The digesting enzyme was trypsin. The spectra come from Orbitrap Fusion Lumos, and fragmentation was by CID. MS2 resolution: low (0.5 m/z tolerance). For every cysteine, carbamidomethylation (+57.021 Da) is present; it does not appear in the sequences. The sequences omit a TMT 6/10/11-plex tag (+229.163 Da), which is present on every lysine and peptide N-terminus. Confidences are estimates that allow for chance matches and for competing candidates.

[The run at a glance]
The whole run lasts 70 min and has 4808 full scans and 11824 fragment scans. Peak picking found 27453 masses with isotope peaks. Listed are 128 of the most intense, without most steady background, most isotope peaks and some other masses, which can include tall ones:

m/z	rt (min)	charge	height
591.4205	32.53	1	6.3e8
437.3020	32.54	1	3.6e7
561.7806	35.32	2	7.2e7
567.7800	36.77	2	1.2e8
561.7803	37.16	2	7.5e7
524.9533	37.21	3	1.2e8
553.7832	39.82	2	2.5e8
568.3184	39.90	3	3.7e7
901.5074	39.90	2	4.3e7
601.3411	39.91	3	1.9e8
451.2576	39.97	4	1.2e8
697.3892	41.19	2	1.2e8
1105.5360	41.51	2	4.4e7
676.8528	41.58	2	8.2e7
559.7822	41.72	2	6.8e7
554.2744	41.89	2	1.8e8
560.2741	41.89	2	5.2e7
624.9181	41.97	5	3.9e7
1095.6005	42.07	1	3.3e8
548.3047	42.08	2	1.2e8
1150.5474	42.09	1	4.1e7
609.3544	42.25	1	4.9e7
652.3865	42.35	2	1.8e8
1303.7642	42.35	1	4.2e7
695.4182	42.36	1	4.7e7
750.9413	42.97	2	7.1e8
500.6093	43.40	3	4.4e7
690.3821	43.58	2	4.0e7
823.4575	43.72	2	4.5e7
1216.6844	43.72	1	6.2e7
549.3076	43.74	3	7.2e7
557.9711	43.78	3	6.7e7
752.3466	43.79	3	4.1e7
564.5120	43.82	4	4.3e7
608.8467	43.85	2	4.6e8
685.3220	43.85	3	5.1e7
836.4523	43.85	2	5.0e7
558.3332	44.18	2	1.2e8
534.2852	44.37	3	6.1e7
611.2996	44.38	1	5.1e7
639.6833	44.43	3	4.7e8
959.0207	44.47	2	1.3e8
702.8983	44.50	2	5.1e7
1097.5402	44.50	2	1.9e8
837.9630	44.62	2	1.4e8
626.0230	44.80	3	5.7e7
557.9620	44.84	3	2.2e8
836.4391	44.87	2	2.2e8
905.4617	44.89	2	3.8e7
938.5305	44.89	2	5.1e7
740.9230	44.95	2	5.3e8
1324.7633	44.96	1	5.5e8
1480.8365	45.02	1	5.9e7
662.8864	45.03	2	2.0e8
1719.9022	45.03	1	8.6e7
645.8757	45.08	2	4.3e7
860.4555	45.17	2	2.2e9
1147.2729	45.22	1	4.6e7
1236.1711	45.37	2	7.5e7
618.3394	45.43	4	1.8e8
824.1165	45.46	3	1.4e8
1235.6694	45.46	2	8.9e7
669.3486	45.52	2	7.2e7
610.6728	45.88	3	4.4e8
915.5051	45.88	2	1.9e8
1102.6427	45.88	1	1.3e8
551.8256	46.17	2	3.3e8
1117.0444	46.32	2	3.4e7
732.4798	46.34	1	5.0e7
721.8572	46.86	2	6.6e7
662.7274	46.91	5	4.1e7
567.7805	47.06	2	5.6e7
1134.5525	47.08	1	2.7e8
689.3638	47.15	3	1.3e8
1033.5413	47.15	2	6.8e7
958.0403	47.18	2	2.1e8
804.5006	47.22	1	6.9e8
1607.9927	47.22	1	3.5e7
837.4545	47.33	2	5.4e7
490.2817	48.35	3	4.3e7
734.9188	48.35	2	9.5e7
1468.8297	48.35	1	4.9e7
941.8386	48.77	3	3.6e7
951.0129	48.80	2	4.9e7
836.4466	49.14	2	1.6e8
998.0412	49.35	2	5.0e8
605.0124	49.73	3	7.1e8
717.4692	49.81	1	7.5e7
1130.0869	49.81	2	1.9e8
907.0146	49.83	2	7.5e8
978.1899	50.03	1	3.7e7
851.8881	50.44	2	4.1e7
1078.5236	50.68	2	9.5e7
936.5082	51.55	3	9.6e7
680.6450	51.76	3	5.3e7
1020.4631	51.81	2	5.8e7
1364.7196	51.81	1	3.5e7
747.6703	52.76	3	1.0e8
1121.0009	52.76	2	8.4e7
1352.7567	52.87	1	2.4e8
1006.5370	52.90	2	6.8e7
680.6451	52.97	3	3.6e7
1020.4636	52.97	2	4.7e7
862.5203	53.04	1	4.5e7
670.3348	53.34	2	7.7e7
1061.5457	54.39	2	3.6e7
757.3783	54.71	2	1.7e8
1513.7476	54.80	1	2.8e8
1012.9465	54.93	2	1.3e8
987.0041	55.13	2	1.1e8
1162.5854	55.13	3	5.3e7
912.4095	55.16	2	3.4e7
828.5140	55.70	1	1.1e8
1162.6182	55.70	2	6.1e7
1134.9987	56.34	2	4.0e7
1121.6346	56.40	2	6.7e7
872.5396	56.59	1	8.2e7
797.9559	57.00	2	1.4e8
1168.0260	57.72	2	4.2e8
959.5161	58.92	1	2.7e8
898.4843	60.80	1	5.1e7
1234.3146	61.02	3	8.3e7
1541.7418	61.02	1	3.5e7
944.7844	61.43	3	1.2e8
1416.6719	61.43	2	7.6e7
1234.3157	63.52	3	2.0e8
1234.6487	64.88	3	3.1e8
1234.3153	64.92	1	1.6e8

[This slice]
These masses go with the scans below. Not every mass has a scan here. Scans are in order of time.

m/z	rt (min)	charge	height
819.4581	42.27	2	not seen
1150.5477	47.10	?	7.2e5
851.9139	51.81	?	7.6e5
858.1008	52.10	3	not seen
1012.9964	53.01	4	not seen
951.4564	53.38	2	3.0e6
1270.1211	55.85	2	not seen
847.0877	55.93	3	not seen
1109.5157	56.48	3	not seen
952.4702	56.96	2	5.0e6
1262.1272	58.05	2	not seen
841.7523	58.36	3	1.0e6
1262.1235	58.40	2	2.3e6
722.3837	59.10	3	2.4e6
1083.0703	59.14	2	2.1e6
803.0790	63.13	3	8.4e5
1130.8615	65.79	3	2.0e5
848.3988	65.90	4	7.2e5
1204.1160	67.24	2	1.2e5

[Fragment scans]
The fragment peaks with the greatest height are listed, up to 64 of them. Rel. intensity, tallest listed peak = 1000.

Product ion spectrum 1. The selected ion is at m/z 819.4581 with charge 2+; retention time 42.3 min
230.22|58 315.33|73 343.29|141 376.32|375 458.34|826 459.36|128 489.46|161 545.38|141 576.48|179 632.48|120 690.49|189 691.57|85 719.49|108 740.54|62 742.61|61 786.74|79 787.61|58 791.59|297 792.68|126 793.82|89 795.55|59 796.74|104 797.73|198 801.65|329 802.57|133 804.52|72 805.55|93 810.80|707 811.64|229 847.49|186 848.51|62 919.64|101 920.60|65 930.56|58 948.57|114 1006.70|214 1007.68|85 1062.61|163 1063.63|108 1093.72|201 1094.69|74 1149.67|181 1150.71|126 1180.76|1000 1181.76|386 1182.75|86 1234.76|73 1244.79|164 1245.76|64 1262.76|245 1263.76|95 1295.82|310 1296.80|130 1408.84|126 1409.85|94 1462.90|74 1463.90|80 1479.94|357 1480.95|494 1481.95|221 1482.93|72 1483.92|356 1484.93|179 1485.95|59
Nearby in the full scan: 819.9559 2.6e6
Suggested sequence: LN[Deamidated]SSSQTNSLK
Estimated confidence: very strong
Assignments: 315.33 -> a1; 343.29 -> b1; 376.32 -> y1; 458.34 -> b2; 459.36 -> b2 M+1; 489.46 -> y2; 545.38 -> b3; 576.48 -> y3; 632.48 -> b4; 690.49 -> y4; 691.57 -> y4 M+1; 719.49 -> b5; 791.59 -> y5; 792.68 -> y5 M+1; 810.80 -> prec-18^2; 847.49 -> b6; 848.51 -> b6 M+1; 919.64 -> y6; 930.56 -> b7-18; 948.57 -> b7; 1006.70 -> y7; 1007.68 -> y7 M+1; 1062.61 -> b8; 1063.63 -> b8 M+1; 1093.72 -> y8; 1094.69 -> y8 M+1; 1149.67 -> b9; 1150.71 -> b9 M+1; 1180.76 -> y9; 1181.76 -> y9 M+1; 1234.76 -> a10; 1244.79 -> b10-18; 1262.76 -> b10; 1263.76 -> b10 M+1; 1295.82 -> y10; 1296.80 -> y10 M+1

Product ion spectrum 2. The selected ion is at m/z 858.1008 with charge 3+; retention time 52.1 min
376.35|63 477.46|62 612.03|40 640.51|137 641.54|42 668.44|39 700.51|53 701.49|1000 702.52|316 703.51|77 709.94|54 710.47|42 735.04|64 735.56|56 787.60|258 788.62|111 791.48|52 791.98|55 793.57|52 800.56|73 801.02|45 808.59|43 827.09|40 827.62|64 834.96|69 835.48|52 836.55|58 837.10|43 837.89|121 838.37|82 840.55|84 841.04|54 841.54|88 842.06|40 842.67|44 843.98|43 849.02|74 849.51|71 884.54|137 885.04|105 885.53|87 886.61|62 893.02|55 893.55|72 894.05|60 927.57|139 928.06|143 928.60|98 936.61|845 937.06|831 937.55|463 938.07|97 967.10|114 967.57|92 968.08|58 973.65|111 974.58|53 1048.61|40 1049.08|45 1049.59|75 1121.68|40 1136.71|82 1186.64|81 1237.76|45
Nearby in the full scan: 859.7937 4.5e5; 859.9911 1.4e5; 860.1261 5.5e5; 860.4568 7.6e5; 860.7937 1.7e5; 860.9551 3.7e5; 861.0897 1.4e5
Suggested sequence: TPASDPHGDN[Deamidated]LTYSVFYTK
Estimated confidence: strong
Assignments: 376.35 -> y1; 477.46 -> y2; 612.03 -> b10^2; 640.51 -> y3; 641.54 -> y3 M+1; 668.44 -> b11^2; 701.49 -> b5; 702.52 -> b5 M+1; 787.60 -> y4; 788.62 -> y4 M+1; 800.56 -> b13^2; 843.98 -> b14^2; 884.54 -> b15-18^2; 893.55 -> b15^2; 927.57 -> y14-18^2; 936.61 -> y14^2; 967.10 -> b16^2; 973.65 -> y6; 1048.61 -> b17^2; 1121.68 -> y18^2; 1136.71 -> y7; 1237.76 -> y8

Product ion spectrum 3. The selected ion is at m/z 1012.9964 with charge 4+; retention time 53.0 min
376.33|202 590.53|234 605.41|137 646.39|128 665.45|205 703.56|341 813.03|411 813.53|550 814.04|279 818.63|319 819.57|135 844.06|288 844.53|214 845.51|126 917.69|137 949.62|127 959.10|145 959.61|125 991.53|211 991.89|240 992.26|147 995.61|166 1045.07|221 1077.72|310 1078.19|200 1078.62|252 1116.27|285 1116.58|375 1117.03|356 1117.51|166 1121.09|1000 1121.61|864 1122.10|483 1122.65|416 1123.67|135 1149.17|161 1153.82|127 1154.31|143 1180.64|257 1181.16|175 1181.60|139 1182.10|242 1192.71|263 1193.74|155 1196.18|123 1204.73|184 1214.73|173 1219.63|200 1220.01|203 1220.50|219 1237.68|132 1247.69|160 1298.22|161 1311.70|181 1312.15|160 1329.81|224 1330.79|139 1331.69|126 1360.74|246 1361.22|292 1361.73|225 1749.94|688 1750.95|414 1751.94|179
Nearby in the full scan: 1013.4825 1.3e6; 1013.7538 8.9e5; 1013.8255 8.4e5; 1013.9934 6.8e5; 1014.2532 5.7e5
Suggested sequence: YPN[Deamidated]QVYYRPVDQYSNQNNFVHDCVN[Deamidated]ITIK
Estimated confidence: moderate
Assignments: 376.33 -> y1; 590.53 -> y3; 605.41 -> b3; 665.45 -> y9^2; 703.56 -> y4; 813.53 -> b11^2; 818.63 -> y5; 819.57 -> y5 M+1; 917.69 -> y6; 959.10 -> b13^2; 991.89 -> b22^3; 995.61 -> b6; 1045.07 -> b23^3; 1077.72 -> y7; 1078.19 -> b24^3; 1116.58 -> b25^3; 1180.64 -> b17^2; 1192.71 -> y8; 1193.74 -> y8 M+1; 1237.68 -> b18^2; 1329.81 -> y9; 1330.79 -> y9 M+1; 1360.74 -> b20^2

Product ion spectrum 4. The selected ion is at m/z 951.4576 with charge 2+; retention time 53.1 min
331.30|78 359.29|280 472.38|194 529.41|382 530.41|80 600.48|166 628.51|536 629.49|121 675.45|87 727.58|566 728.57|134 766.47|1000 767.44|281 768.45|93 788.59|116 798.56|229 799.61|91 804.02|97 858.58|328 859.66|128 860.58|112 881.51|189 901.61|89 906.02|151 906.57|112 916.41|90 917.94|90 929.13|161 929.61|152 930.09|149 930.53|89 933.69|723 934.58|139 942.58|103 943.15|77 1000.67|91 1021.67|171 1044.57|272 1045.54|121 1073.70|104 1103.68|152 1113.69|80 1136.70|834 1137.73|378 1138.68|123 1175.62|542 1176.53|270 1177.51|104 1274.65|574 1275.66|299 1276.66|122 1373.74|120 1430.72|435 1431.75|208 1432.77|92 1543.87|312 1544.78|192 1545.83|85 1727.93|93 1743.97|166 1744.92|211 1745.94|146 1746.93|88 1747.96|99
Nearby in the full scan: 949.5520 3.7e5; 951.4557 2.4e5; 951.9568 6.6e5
Suggested sequence: ELGVVMYN[Deamidated]CSCLAR
Estimated confidence: very strong
Assignments: 331.30 -> a1; 359.29 -> b1 or y3; 472.38 -> b2; 529.41 -> b3; 530.41 -> b3 M+1; 600.48 -> a4; 628.51 -> b4; 629.49 -> b4 M+1; 727.58 -> b5; 728.57 -> b5 M+1; 766.47 -> y6; 767.44 -> y6 M+1; 858.58 -> b6; 859.66 -> b6 M+1; 881.51 -> y7; 942.58 -> prec-18^2; 1021.67 -> b7; 1044.57 -> y8; 1045.54 -> y8 M+1; 1136.70 -> b8; 1137.73 -> b8 M+1; 1175.62 -> y9; 1176.53 -> y9 M+1; 1274.65 -> y10; 1275.66 -> y10 M+1; 1373.74 -> y11; 1430.72 -> y12; 1431.75 -> y12 M+1; 1543.87 -> y13; 1544.78 -> y13 M+1; 1727.93 -> b13

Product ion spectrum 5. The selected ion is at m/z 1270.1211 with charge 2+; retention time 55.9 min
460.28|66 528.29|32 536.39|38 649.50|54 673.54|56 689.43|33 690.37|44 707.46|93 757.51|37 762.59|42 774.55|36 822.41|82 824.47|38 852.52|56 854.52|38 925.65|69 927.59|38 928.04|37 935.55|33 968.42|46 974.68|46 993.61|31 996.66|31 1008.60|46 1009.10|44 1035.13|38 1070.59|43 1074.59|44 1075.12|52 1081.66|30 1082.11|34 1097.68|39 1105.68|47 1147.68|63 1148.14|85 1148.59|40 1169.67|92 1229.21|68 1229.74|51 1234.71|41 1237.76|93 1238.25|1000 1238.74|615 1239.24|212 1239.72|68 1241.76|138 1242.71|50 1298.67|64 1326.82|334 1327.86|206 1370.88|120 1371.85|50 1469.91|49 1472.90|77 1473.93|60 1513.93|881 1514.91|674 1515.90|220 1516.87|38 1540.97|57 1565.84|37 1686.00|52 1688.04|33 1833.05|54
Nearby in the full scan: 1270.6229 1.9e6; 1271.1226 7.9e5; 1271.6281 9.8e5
Suggested sequence: DN[Deamidated]QTYM[Oxidation]AVEGSTAYLLCK
Estimated confidence: strong
Assignments: 460.28 -> b2; 536.39 -> y2; 649.50 -> y3; 689.43 -> b4; 762.59 -> y4; 824.47 -> a5; 852.52 -> b5; 925.65 -> y5; 996.66 -> y6; 1070.59 -> b7; 1097.68 -> y7; 1169.67 -> b8; 1241.76 -> y9; 1242.71 -> y9 M+1; 1298.67 -> b9; 1370.88 -> y10; 1371.85 -> y10 M+1; 1469.91 -> y11; 1540.97 -> y12; 1688.04 -> y13; 1833.05 -> y14-18

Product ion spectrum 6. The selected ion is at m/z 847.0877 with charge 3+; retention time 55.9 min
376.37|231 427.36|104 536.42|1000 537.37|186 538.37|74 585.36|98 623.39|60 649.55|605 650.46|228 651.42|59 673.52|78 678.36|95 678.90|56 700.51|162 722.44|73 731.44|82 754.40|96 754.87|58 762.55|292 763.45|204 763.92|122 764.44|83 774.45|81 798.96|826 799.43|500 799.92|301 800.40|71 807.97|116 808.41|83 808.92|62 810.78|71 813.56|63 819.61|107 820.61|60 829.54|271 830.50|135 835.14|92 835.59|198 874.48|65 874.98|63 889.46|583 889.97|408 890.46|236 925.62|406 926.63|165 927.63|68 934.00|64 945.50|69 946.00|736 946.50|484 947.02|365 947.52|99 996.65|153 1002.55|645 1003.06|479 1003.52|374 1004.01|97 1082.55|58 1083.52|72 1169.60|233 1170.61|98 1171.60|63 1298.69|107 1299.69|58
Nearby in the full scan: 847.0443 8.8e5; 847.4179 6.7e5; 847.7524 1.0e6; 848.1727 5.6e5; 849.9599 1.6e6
The same neutral mass as scan 5, in a different charge state and at about the same time. Shared peaks include scan 5's b8, b9, y2, y3, y4, y5 and y6.
Suggested sequence: DN[Deamidated]QTYM[Oxidation]AVEGSTAYLLCK
Estimated confidence: moderate
Alternatives: DNQ[Deamidated]TYM[Oxidation]AVEGSTAYLLCK (very weak)
Assignments for the first candidate: 376.37 -> y1; 536.42 -> y2; 537.37 -> y2 M+1; 585.36 -> b8^2; 649.55 -> y3; 650.46 -> y3 M+1; 678.36 -> b10^2; 762.55 -> y4; 798.96 -> b13-18^2; 807.97 -> b13^2; 889.46 -> b14^2; 925.62 -> y5; 926.63 -> y5 M+1; 946.00 -> b15^2; 996.65 -> y6; 1002.55 -> b16^2; 1082.55 -> b17^2; 1169.60 -> b8; 1170.61 -> b8 M+1; 1298.69 -> b9; 1299.69 -> b9 M+1

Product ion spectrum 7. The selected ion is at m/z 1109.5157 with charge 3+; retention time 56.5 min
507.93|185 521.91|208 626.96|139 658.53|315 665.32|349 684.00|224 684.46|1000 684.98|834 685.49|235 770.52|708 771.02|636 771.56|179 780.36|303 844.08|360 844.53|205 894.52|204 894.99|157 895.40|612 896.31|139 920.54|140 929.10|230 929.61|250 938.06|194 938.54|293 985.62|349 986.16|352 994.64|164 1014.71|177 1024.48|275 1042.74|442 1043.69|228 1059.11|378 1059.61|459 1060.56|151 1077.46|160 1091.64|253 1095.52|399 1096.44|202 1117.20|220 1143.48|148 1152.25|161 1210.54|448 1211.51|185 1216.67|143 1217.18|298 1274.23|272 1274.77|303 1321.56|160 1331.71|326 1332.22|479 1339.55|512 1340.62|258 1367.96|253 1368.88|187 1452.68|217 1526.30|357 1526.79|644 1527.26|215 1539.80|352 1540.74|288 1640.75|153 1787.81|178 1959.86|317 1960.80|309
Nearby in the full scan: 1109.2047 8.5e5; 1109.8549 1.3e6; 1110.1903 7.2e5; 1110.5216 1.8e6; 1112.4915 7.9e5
Suggested sequence: AKPTWPLDGN[Deamidated]FTSLEDAEDDNCDTR
Estimated confidence: strong
Assignments: 521.91 -> b5^2; 626.96 -> b7^2; 658.53 -> b2; 665.32 -> y5; 684.46 -> b8^2; 770.52 -> y13^2 or b10^2; 780.36 -> y6; 844.08 -> b11^2; 894.52 -> y15^2 or b12^2; 895.40 -> y7; 896.31 -> y7 M+1; 929.10 -> b13-18^2; 938.06 -> b13^2; 985.62 -> b14-18^2; 994.64 -> b14^2; 1014.71 -> a5; 1024.48 -> y8; 1042.74 -> b5; 1043.69 -> b5 M+1; 1059.11 -> b15^2; 1077.46 -> y9-18; 1095.52 -> y9; 1096.44 -> y9 M+1; 1152.25 -> b17^2; 1210.54 -> y10; 1211.51 -> y10 M+1; 1216.67 -> b18^2; 1274.23 -> b19^2; 1321.56 -> y11-18; 1331.71 -> b20^2; 1339.55 -> y11; 1340.62 -> y11 M+1; 1367.96 -> b8; 1368.88 -> b8 M+1; 1452.68 -> y12; 1526.30 -> b23^2; 1539.80 -> y13 or b10; 1640.75 -> y14; 1787.81 -> y15; 1959.86 -> y17; 1960.80 -> y17 M+1

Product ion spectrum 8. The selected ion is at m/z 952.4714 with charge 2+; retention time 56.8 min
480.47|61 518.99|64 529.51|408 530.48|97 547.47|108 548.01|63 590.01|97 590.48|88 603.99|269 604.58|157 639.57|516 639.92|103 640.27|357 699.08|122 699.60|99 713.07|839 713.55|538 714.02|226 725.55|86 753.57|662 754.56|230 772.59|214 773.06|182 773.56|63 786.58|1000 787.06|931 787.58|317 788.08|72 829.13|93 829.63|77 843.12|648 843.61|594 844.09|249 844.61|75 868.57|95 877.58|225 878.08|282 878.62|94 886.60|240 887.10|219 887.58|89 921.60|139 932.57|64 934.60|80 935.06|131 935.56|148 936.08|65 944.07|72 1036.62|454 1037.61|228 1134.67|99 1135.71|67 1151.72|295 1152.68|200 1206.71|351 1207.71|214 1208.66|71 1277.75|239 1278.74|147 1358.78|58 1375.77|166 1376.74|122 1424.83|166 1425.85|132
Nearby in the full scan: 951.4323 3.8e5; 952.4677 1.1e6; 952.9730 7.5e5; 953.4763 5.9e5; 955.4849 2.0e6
Suggested sequence: SPDSHPADGIAFFISN
Estimated confidence: very strong
Assignments: 480.47 -> y4; 529.51 -> b3; 530.48 -> b3 M+1; 547.47 -> b9^2; 603.99 -> b10^2; 639.57 -> b11^2; 713.07 -> b12^2; 725.55 -> a5; 753.57 -> b5; 754.56 -> b5 M+1; 786.58 -> b13^2; 843.12 -> b14^2; 868.57 -> y8; 886.60 -> b15^2; 921.60 -> b7; 1036.62 -> b8; 1134.67 -> y11-17; 1135.71 -> y11-17 M+1; 1151.72 -> y11; 1152.68 -> y11 M+1; 1206.71 -> b10; 1207.71 -> b10 M+1; 1277.75 -> b11; 1278.74 -> b11 M+1; 1358.78 -> y13-17; 1375.77 -> y13; 1376.74 -> y13 M+1; 1424.83 -> b12; 1425.85 -> b12 M+1

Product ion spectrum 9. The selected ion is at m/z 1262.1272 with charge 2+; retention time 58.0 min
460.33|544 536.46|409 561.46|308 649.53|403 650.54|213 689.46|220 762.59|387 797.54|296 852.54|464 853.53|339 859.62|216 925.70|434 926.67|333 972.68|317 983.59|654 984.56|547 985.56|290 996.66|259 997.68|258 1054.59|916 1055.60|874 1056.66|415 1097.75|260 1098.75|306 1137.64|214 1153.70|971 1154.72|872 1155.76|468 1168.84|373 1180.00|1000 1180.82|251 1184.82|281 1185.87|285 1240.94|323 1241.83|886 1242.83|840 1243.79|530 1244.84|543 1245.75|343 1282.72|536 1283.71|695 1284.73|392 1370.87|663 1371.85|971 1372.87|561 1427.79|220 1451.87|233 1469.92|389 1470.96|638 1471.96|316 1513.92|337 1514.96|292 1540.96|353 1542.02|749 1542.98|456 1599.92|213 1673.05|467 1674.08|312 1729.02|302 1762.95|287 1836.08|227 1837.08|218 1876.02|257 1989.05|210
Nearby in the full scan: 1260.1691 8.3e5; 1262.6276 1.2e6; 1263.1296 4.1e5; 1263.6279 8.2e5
Relative to scan 5, this peptide measures about 15.99 Da lighter. Shared peaks include scan 5's y4, y5, y6, y7, y9, y10, y11 and y12. Shifted by that mass: scan 5's b7 to 1054.59, b8 to 1153.70, b9 to 1282.72.
Suggested sequence: DN[Deamidated]QTYMAVEGSTAYLLCK
Estimated confidence: strong
Alternatives: DNQ[Deamidated]TYMAVEGSTAYLLCK (very weak)
Assignments for the first candidate: 460.33 -> b2; 536.46 -> y2; 649.53 -> y3; 650.54 -> y3 M+1; 689.46 -> b4; 762.59 -> y4; 852.54 -> b5; 925.70 -> y5; 983.59 -> b6; 996.66 -> y6; 1054.59 -> b7; 1097.75 -> y7; 1153.70 -> b8; 1154.72 -> b8 M+1; 1184.82 -> y8; 1241.83 -> y9; 1242.83 -> y9 M+1; 1282.72 -> b9; 1370.87 -> y10; 1451.87 -> y11-18; 1469.92 -> y11; 1540.96 -> y12

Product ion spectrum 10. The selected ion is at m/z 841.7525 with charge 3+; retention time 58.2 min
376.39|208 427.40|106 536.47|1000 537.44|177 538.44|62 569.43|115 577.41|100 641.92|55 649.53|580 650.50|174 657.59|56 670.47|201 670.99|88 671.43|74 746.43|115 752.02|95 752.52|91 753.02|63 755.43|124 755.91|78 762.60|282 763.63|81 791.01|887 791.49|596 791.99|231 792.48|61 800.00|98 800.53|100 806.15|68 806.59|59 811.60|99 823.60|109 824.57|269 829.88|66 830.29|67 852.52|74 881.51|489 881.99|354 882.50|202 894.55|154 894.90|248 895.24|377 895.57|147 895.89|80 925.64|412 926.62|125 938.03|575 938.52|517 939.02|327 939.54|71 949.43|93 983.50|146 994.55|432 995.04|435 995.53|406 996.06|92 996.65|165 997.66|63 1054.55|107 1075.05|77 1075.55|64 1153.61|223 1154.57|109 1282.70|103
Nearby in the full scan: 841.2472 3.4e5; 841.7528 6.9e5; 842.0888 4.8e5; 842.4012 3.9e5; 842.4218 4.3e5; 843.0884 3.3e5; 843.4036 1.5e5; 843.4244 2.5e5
Same neutral mass as scan 9, at another charge and at about the same time. The peaks in common include scan 9's b7, b8, b9, y2, y3, y4, y5 and y6.
Suggested sequence: DN[Deamidated]QTYMAVEGSTAYLLCK
Estimated confidence: moderate
Alternatives: DNQ[Deamidated]TYMAVEGSTAYLLCK (very weak)
Assignments for the first candidate: 376.39 -> y1; 536.47 -> y2; 537.44 -> y2 M+1; 577.41 -> b8^2; 641.92 -> b9^2; 649.53 -> y3; 650.50 -> y3 M+1; 670.47 -> b10^2; 755.43 -> b12-18^2; 762.60 -> y4; 763.63 -> y4 M+1; 791.01 -> b13-18^2; 800.00 -> b13^2; 852.52 -> b5; 881.51 -> b14^2; 925.64 -> y5; 926.62 -> y5 M+1; 938.03 -> b15^2; 983.50 -> b6; 994.55 -> b16^2; 996.65 -> y6; 997.66 -> y6 M+1; 1054.55 -> b7; 1153.61 -> b8; 1154.57 -> b8 M+1; 1282.70 -> b9

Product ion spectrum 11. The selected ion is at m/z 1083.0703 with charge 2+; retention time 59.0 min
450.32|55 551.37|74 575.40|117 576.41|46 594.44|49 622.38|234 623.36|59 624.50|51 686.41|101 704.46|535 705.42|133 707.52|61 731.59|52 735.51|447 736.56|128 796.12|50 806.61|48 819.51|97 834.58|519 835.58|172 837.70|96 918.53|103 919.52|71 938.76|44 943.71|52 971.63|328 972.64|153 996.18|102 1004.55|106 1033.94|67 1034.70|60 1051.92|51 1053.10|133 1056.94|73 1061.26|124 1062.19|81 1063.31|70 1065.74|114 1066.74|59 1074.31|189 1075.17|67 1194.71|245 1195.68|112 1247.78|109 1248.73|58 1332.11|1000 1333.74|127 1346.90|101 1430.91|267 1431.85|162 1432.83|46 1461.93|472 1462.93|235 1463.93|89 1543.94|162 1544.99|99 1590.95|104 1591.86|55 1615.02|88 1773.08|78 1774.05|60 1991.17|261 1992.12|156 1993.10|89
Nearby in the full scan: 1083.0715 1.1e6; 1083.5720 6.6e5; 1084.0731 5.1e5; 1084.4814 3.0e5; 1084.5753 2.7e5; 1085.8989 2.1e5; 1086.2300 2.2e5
Suggested sequence: YGTALVHLYVN[Deamidated]ETLAN[Deamidated]R
Estimated confidence: very strong
Assignments: 450.32 -> b2; 551.37 -> b3; 575.40 -> y5; 576.41 -> y5 M+1; 594.44 -> a4; 622.38 -> b4; 623.36 -> b4 M+1; 686.41 -> y6-18; 704.46 -> y6; 705.42 -> y6 M+1; 707.52 -> a5; 731.59 -> b11^2; 735.51 -> b5; 736.56 -> b5 M+1; 796.12 -> b12^2; 806.61 -> a6; 819.51 -> y7; 834.58 -> b6; 835.58 -> b6 M+1; 918.53 -> y8; 919.52 -> y8 M+1; 938.76 -> b15^2; 943.71 -> a7; 971.63 -> b7; 972.64 -> b7 M+1; 996.18 -> b16^2; 1074.31 -> prec-18^2; 1194.71 -> y10; 1195.68 -> y10 M+1; 1247.78 -> b9; 1248.73 -> b9 M+1; 1346.90 -> b10; 1430.91 -> y12; 1431.85 -> y12 M+1; 1461.93 -> b11; 1462.93 -> b11 M+1; 1543.94 -> y13; 1544.99 -> y13 M+1; 1590.95 -> b12; 1591.86 -> b12 M+1; 1615.02 -> y14; 1773.08 -> y16; 1774.05 -> y16 M+1; 1991.17 -> b16; 1992.12 -> b16 M+1

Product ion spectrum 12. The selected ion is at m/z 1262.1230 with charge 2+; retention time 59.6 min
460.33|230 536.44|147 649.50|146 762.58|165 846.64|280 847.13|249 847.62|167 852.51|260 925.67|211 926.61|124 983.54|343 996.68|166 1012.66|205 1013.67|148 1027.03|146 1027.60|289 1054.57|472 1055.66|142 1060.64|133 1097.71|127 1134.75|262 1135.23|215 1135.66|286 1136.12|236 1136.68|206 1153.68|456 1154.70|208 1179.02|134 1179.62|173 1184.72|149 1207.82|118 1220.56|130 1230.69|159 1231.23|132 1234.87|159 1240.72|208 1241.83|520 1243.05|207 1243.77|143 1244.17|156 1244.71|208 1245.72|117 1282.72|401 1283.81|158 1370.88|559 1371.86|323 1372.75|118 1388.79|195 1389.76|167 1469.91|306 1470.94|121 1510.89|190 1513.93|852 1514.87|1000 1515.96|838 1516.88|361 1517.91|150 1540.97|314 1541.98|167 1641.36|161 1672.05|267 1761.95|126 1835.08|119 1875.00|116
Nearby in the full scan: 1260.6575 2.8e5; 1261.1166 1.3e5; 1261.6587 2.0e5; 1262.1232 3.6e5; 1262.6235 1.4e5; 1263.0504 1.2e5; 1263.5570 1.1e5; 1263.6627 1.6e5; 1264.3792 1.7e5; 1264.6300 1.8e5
The same precursor as scan 9, but 2 min later. The peaks in common include scan 9's y5, y6, y7, y8, y9, y10, y11 and y12.
Suggested sequence: DN[Deamidated]QTYMAVEGSTAYLLCK
Estimated confidence: strong
Assignments: 460.33 -> b2; 536.44 -> y2; 649.50 -> y3; 762.58 -> y4; 852.51 -> b5; 925.67 -> y5; 926.61 -> y5 M+1; 983.54 -> b6; 996.68 -> y6; 1054.57 -> b7; 1055.66 -> b7 M+1; 1097.71 -> y7; 1135.66 -> b8-18; 1153.68 -> b8; 1154.70 -> b8 M+1; 1184.72 -> y8; 1241.83 -> y9; 1282.72 -> b9; 1283.81 -> b9 M+1; 1370.88 -> y10; 1371.86 -> y10 M+1; 1469.91 -> y11; 1470.94 -> y11 M+1; 1540.97 -> y12; 1541.98 -> y12 M+1; 1672.05 -> y13; 1761.95 -> b14; 1835.08 -> y14; 1875.00 -> b15

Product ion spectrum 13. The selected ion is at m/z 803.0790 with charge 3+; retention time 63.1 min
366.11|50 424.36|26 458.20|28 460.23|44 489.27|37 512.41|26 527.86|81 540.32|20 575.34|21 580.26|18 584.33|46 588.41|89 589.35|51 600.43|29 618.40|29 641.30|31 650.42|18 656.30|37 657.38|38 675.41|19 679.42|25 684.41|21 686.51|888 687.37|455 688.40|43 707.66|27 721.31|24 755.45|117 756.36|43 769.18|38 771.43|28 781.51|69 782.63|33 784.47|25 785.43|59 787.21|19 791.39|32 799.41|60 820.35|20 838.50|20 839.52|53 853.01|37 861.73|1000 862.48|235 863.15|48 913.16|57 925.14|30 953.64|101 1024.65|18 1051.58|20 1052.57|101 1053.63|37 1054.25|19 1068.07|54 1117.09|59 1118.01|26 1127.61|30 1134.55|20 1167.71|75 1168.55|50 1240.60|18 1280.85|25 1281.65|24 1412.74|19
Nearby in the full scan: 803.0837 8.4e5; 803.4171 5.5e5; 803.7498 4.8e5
Suggested sequence: SATVSYDVDLDNVLPEWVR
Estimated confidence: very strong
Assignments: 460.23 -> y3; 489.27 -> b3; 584.33 -> b9^2; 588.41 -> b4; 657.38 -> b5-18; 675.41 -> b5; 686.51 -> y5; 687.37 -> y5 M+1; 755.45 -> b12^2; 781.51 -> y6-18; 782.63 -> y6-18 M+1; 785.43 -> y13^2; 799.41 -> y6; 838.50 -> b6; 861.73 -> b14^2; 953.64 -> b7; 1052.57 -> b8; 1053.63 -> b8 M+1; 1117.09 -> b18^2; 1127.61 -> y9; 1167.71 -> b9; 1168.55 -> b9 M+1; 1280.85 -> b10

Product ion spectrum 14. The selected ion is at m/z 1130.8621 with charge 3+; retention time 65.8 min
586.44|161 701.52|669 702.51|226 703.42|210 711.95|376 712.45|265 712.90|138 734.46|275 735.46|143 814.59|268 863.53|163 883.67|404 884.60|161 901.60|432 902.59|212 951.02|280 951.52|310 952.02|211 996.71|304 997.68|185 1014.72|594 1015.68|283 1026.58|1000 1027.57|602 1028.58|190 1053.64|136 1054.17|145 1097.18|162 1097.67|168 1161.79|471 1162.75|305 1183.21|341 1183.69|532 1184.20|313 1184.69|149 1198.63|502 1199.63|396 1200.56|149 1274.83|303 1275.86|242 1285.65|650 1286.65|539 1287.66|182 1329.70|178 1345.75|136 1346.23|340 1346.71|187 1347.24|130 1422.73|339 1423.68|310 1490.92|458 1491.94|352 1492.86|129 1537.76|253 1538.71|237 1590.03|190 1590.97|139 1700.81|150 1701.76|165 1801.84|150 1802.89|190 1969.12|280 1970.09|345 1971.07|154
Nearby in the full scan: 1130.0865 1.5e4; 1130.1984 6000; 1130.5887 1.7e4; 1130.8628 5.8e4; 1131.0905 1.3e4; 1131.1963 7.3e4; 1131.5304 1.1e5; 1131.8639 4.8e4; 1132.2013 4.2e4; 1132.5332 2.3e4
Suggested sequence: DLQDLSIFITN[Deamidated]VTYN[Deamidated]HSGDYECHVYR
Estimated confidence: strong
Assignments: 586.44 -> b3; 701.52 -> b4; 702.51 -> b4 M+1; 711.95 -> y11^2; 734.46 -> y5; 735.46 -> y5 M+1; 814.59 -> b5; 863.53 -> y6; 901.60 -> b6 or y14^2; 951.02 -> y15^2; 996.71 -> b7-18; 1014.72 -> b7; 1015.68 -> b7 M+1; 1026.58 -> y7; 1027.57 -> y7 M+1; 1053.64 -> b16^2; 1097.18 -> b17^2; 1161.79 -> b8; 1162.75 -> b8 M+1; 1183.21 -> b19^2; 1198.63 -> y9; 1199.63 -> y9 M+1; 1274.83 -> b9; 1275.86 -> b9 M+1; 1285.65 -> y10; 1286.65 -> y10 M+1; 1345.75 -> y22^2; 1422.73 -> y11; 1423.68 -> y11 M+1; 1490.92 -> b11; 1491.94 -> b11 M+1; 1537.76 -> y12; 1538.71 -> y12 M+1; 1590.03 -> b12; 1590.97 -> b12 M+1; 1700.81 -> y13; 1701.76 -> y13 M+1; 1801.84 -> y14; 1802.89 -> y14 M+1; 1969.12 -> b15; 1970.09 -> b15 M+1

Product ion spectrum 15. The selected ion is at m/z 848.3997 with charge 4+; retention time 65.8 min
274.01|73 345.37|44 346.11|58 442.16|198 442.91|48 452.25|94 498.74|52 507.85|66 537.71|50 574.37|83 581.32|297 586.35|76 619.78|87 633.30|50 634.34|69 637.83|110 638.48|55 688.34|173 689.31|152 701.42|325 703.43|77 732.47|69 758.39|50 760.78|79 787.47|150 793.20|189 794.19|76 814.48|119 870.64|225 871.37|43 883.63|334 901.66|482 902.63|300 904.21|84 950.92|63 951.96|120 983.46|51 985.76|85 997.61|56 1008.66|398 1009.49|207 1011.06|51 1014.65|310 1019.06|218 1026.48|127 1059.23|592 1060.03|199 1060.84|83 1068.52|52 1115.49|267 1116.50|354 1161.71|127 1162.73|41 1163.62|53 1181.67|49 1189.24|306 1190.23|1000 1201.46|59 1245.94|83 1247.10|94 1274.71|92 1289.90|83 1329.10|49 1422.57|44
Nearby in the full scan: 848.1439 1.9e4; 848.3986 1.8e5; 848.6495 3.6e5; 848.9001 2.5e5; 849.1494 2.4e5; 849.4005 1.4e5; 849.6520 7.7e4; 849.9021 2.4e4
The same neutral mass as scan 14, at another charge and at about the same time. The peaks in common include scan 14's b4, b5, b7, b8, b9, y7, y11 and y15^2.
Suggested sequence: DLQDLSIFITN[Deamidated]VTYN[Deamidated]HSGDYECHVYR
Estimated confidence: strong
Assignments: 345.37 -> b1; 507.85 -> b7^2; 574.37 -> y4; 586.35 -> b3; 701.42 -> b4; 793.20 -> y19^3; 814.48 -> b5; 901.66 -> y14^2; 950.92 -> y15^2; 997.61 -> b7-17; 1008.66 -> y16^2; 1014.65 -> b7; 1026.48 -> y7; 1059.23 -> y17^2; 1115.49 -> y18^2; 1161.71 -> b8; 1162.73 -> b8 M+1; 1189.24 -> y19^2; 1245.94 -> y20^2; 1274.71 -> b9; 1329.10 -> b21^2; 1422.57 -> y11

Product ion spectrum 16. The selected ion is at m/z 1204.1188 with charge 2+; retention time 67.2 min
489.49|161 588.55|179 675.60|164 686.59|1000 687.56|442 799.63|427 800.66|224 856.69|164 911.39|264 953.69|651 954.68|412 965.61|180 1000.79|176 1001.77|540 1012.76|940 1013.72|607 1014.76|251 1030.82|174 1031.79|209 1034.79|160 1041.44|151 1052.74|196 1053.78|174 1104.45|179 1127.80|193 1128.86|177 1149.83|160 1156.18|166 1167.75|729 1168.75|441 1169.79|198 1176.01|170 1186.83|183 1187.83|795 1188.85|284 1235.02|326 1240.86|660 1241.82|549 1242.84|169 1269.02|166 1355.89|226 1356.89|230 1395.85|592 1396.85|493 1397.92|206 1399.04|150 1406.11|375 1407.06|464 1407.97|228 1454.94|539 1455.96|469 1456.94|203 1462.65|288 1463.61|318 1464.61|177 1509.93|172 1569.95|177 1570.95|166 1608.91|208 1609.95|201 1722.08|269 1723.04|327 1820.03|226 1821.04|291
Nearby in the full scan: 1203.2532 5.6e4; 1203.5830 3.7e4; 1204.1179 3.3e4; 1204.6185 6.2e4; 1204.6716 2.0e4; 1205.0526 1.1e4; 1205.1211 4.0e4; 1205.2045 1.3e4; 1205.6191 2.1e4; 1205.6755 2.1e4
Same neutral mass as scan 13, at another charge, but 4 min later. The peaks in common include that scan's b4, b5, b7, b8, b9, y5, y6 and y9.
Suggested sequence: SATVSYDVDLDNVLPEWVR
Estimated confidence: very strong
Assignments: 489.49 -> b3; 588.55 -> b4; 675.60 -> b5; 686.59 -> y5; 687.56 -> y5 M+1; 799.63 -> y6; 800.66 -> y6 M+1; 953.69 -> b7; 954.68 -> b7 M+1; 1012.76 -> y8; 1013.72 -> y8 M+1; 1034.79 -> b8-18; 1052.74 -> b8; 1127.80 -> y9; 1149.83 -> b9-18; 1167.75 -> b9; 1168.75 -> b9 M+1; 1240.86 -> y10; 1241.82 -> y10 M+1; 1355.89 -> y11; 1356.89 -> y11 M+1; 1395.85 -> b11; 1396.85 -> b11 M+1; 1454.94 -> y12; 1455.96 -> y12 M+1; 1509.93 -> b12; 1569.95 -> y13; 1570.95 -> y13 M+1; 1608.91 -> b13; 1609.95 -> b13 M+1; 1722.08 -> b14; 1723.04 -> b14 M+1; 1820.03 -> y15; 1821.04 -> y15 M+1

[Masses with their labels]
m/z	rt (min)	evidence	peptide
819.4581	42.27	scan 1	LN[Deamidated]SSSQTNSLK
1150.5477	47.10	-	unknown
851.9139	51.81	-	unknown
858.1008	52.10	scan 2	TPASDPHGDN[Deamidated]LTYSVFYTK
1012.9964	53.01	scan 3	YPN[Deamidated]QVYYRPVDQYSNQNNFVHDCVN[Deamidated]ITIK (uncertain)
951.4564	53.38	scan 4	ELGVVMYN[Deamidated]CSCLAR
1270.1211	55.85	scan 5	DN[Deamidated]QTYM[Oxidation]AVEGSTAYLLCK
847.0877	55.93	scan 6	DN[Deamidated]QTYM[Oxidation]AVEGSTAYLLCK (uncertain)
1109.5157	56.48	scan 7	AKPTWPLDGN[Deamidated]FTSLEDAEDDNCDTR
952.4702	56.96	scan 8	SPDSHPADGIAFFISN
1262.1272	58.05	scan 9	DN[Deamidated]QTYMAVEGSTAYLLCK (site uncertain)
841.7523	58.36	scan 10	DN[Deamidated]QTYMAVEGSTAYLLCK (site uncertain)
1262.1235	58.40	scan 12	DN[Deamidated]QTYMAVEGSTAYLLCK
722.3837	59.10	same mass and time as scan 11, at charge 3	YGTALVHLYVN[Deamidated]ETLAN[Deamidated]R
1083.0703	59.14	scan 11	YGTALVHLYVN[Deamidated]ETLAN[Deamidated]R
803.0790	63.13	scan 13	SATVSYDVDLDNVLPEWVR
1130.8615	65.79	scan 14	DLQDLSIFITN[Deamidated]VTYN[Deamidated]HSGDYECHVYR
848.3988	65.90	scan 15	DLQDLSIFITN[Deamidated]VTYN[Deamidated]HSGDYECHVYR
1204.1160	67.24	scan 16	SATVSYDVDLDNVLPEWVR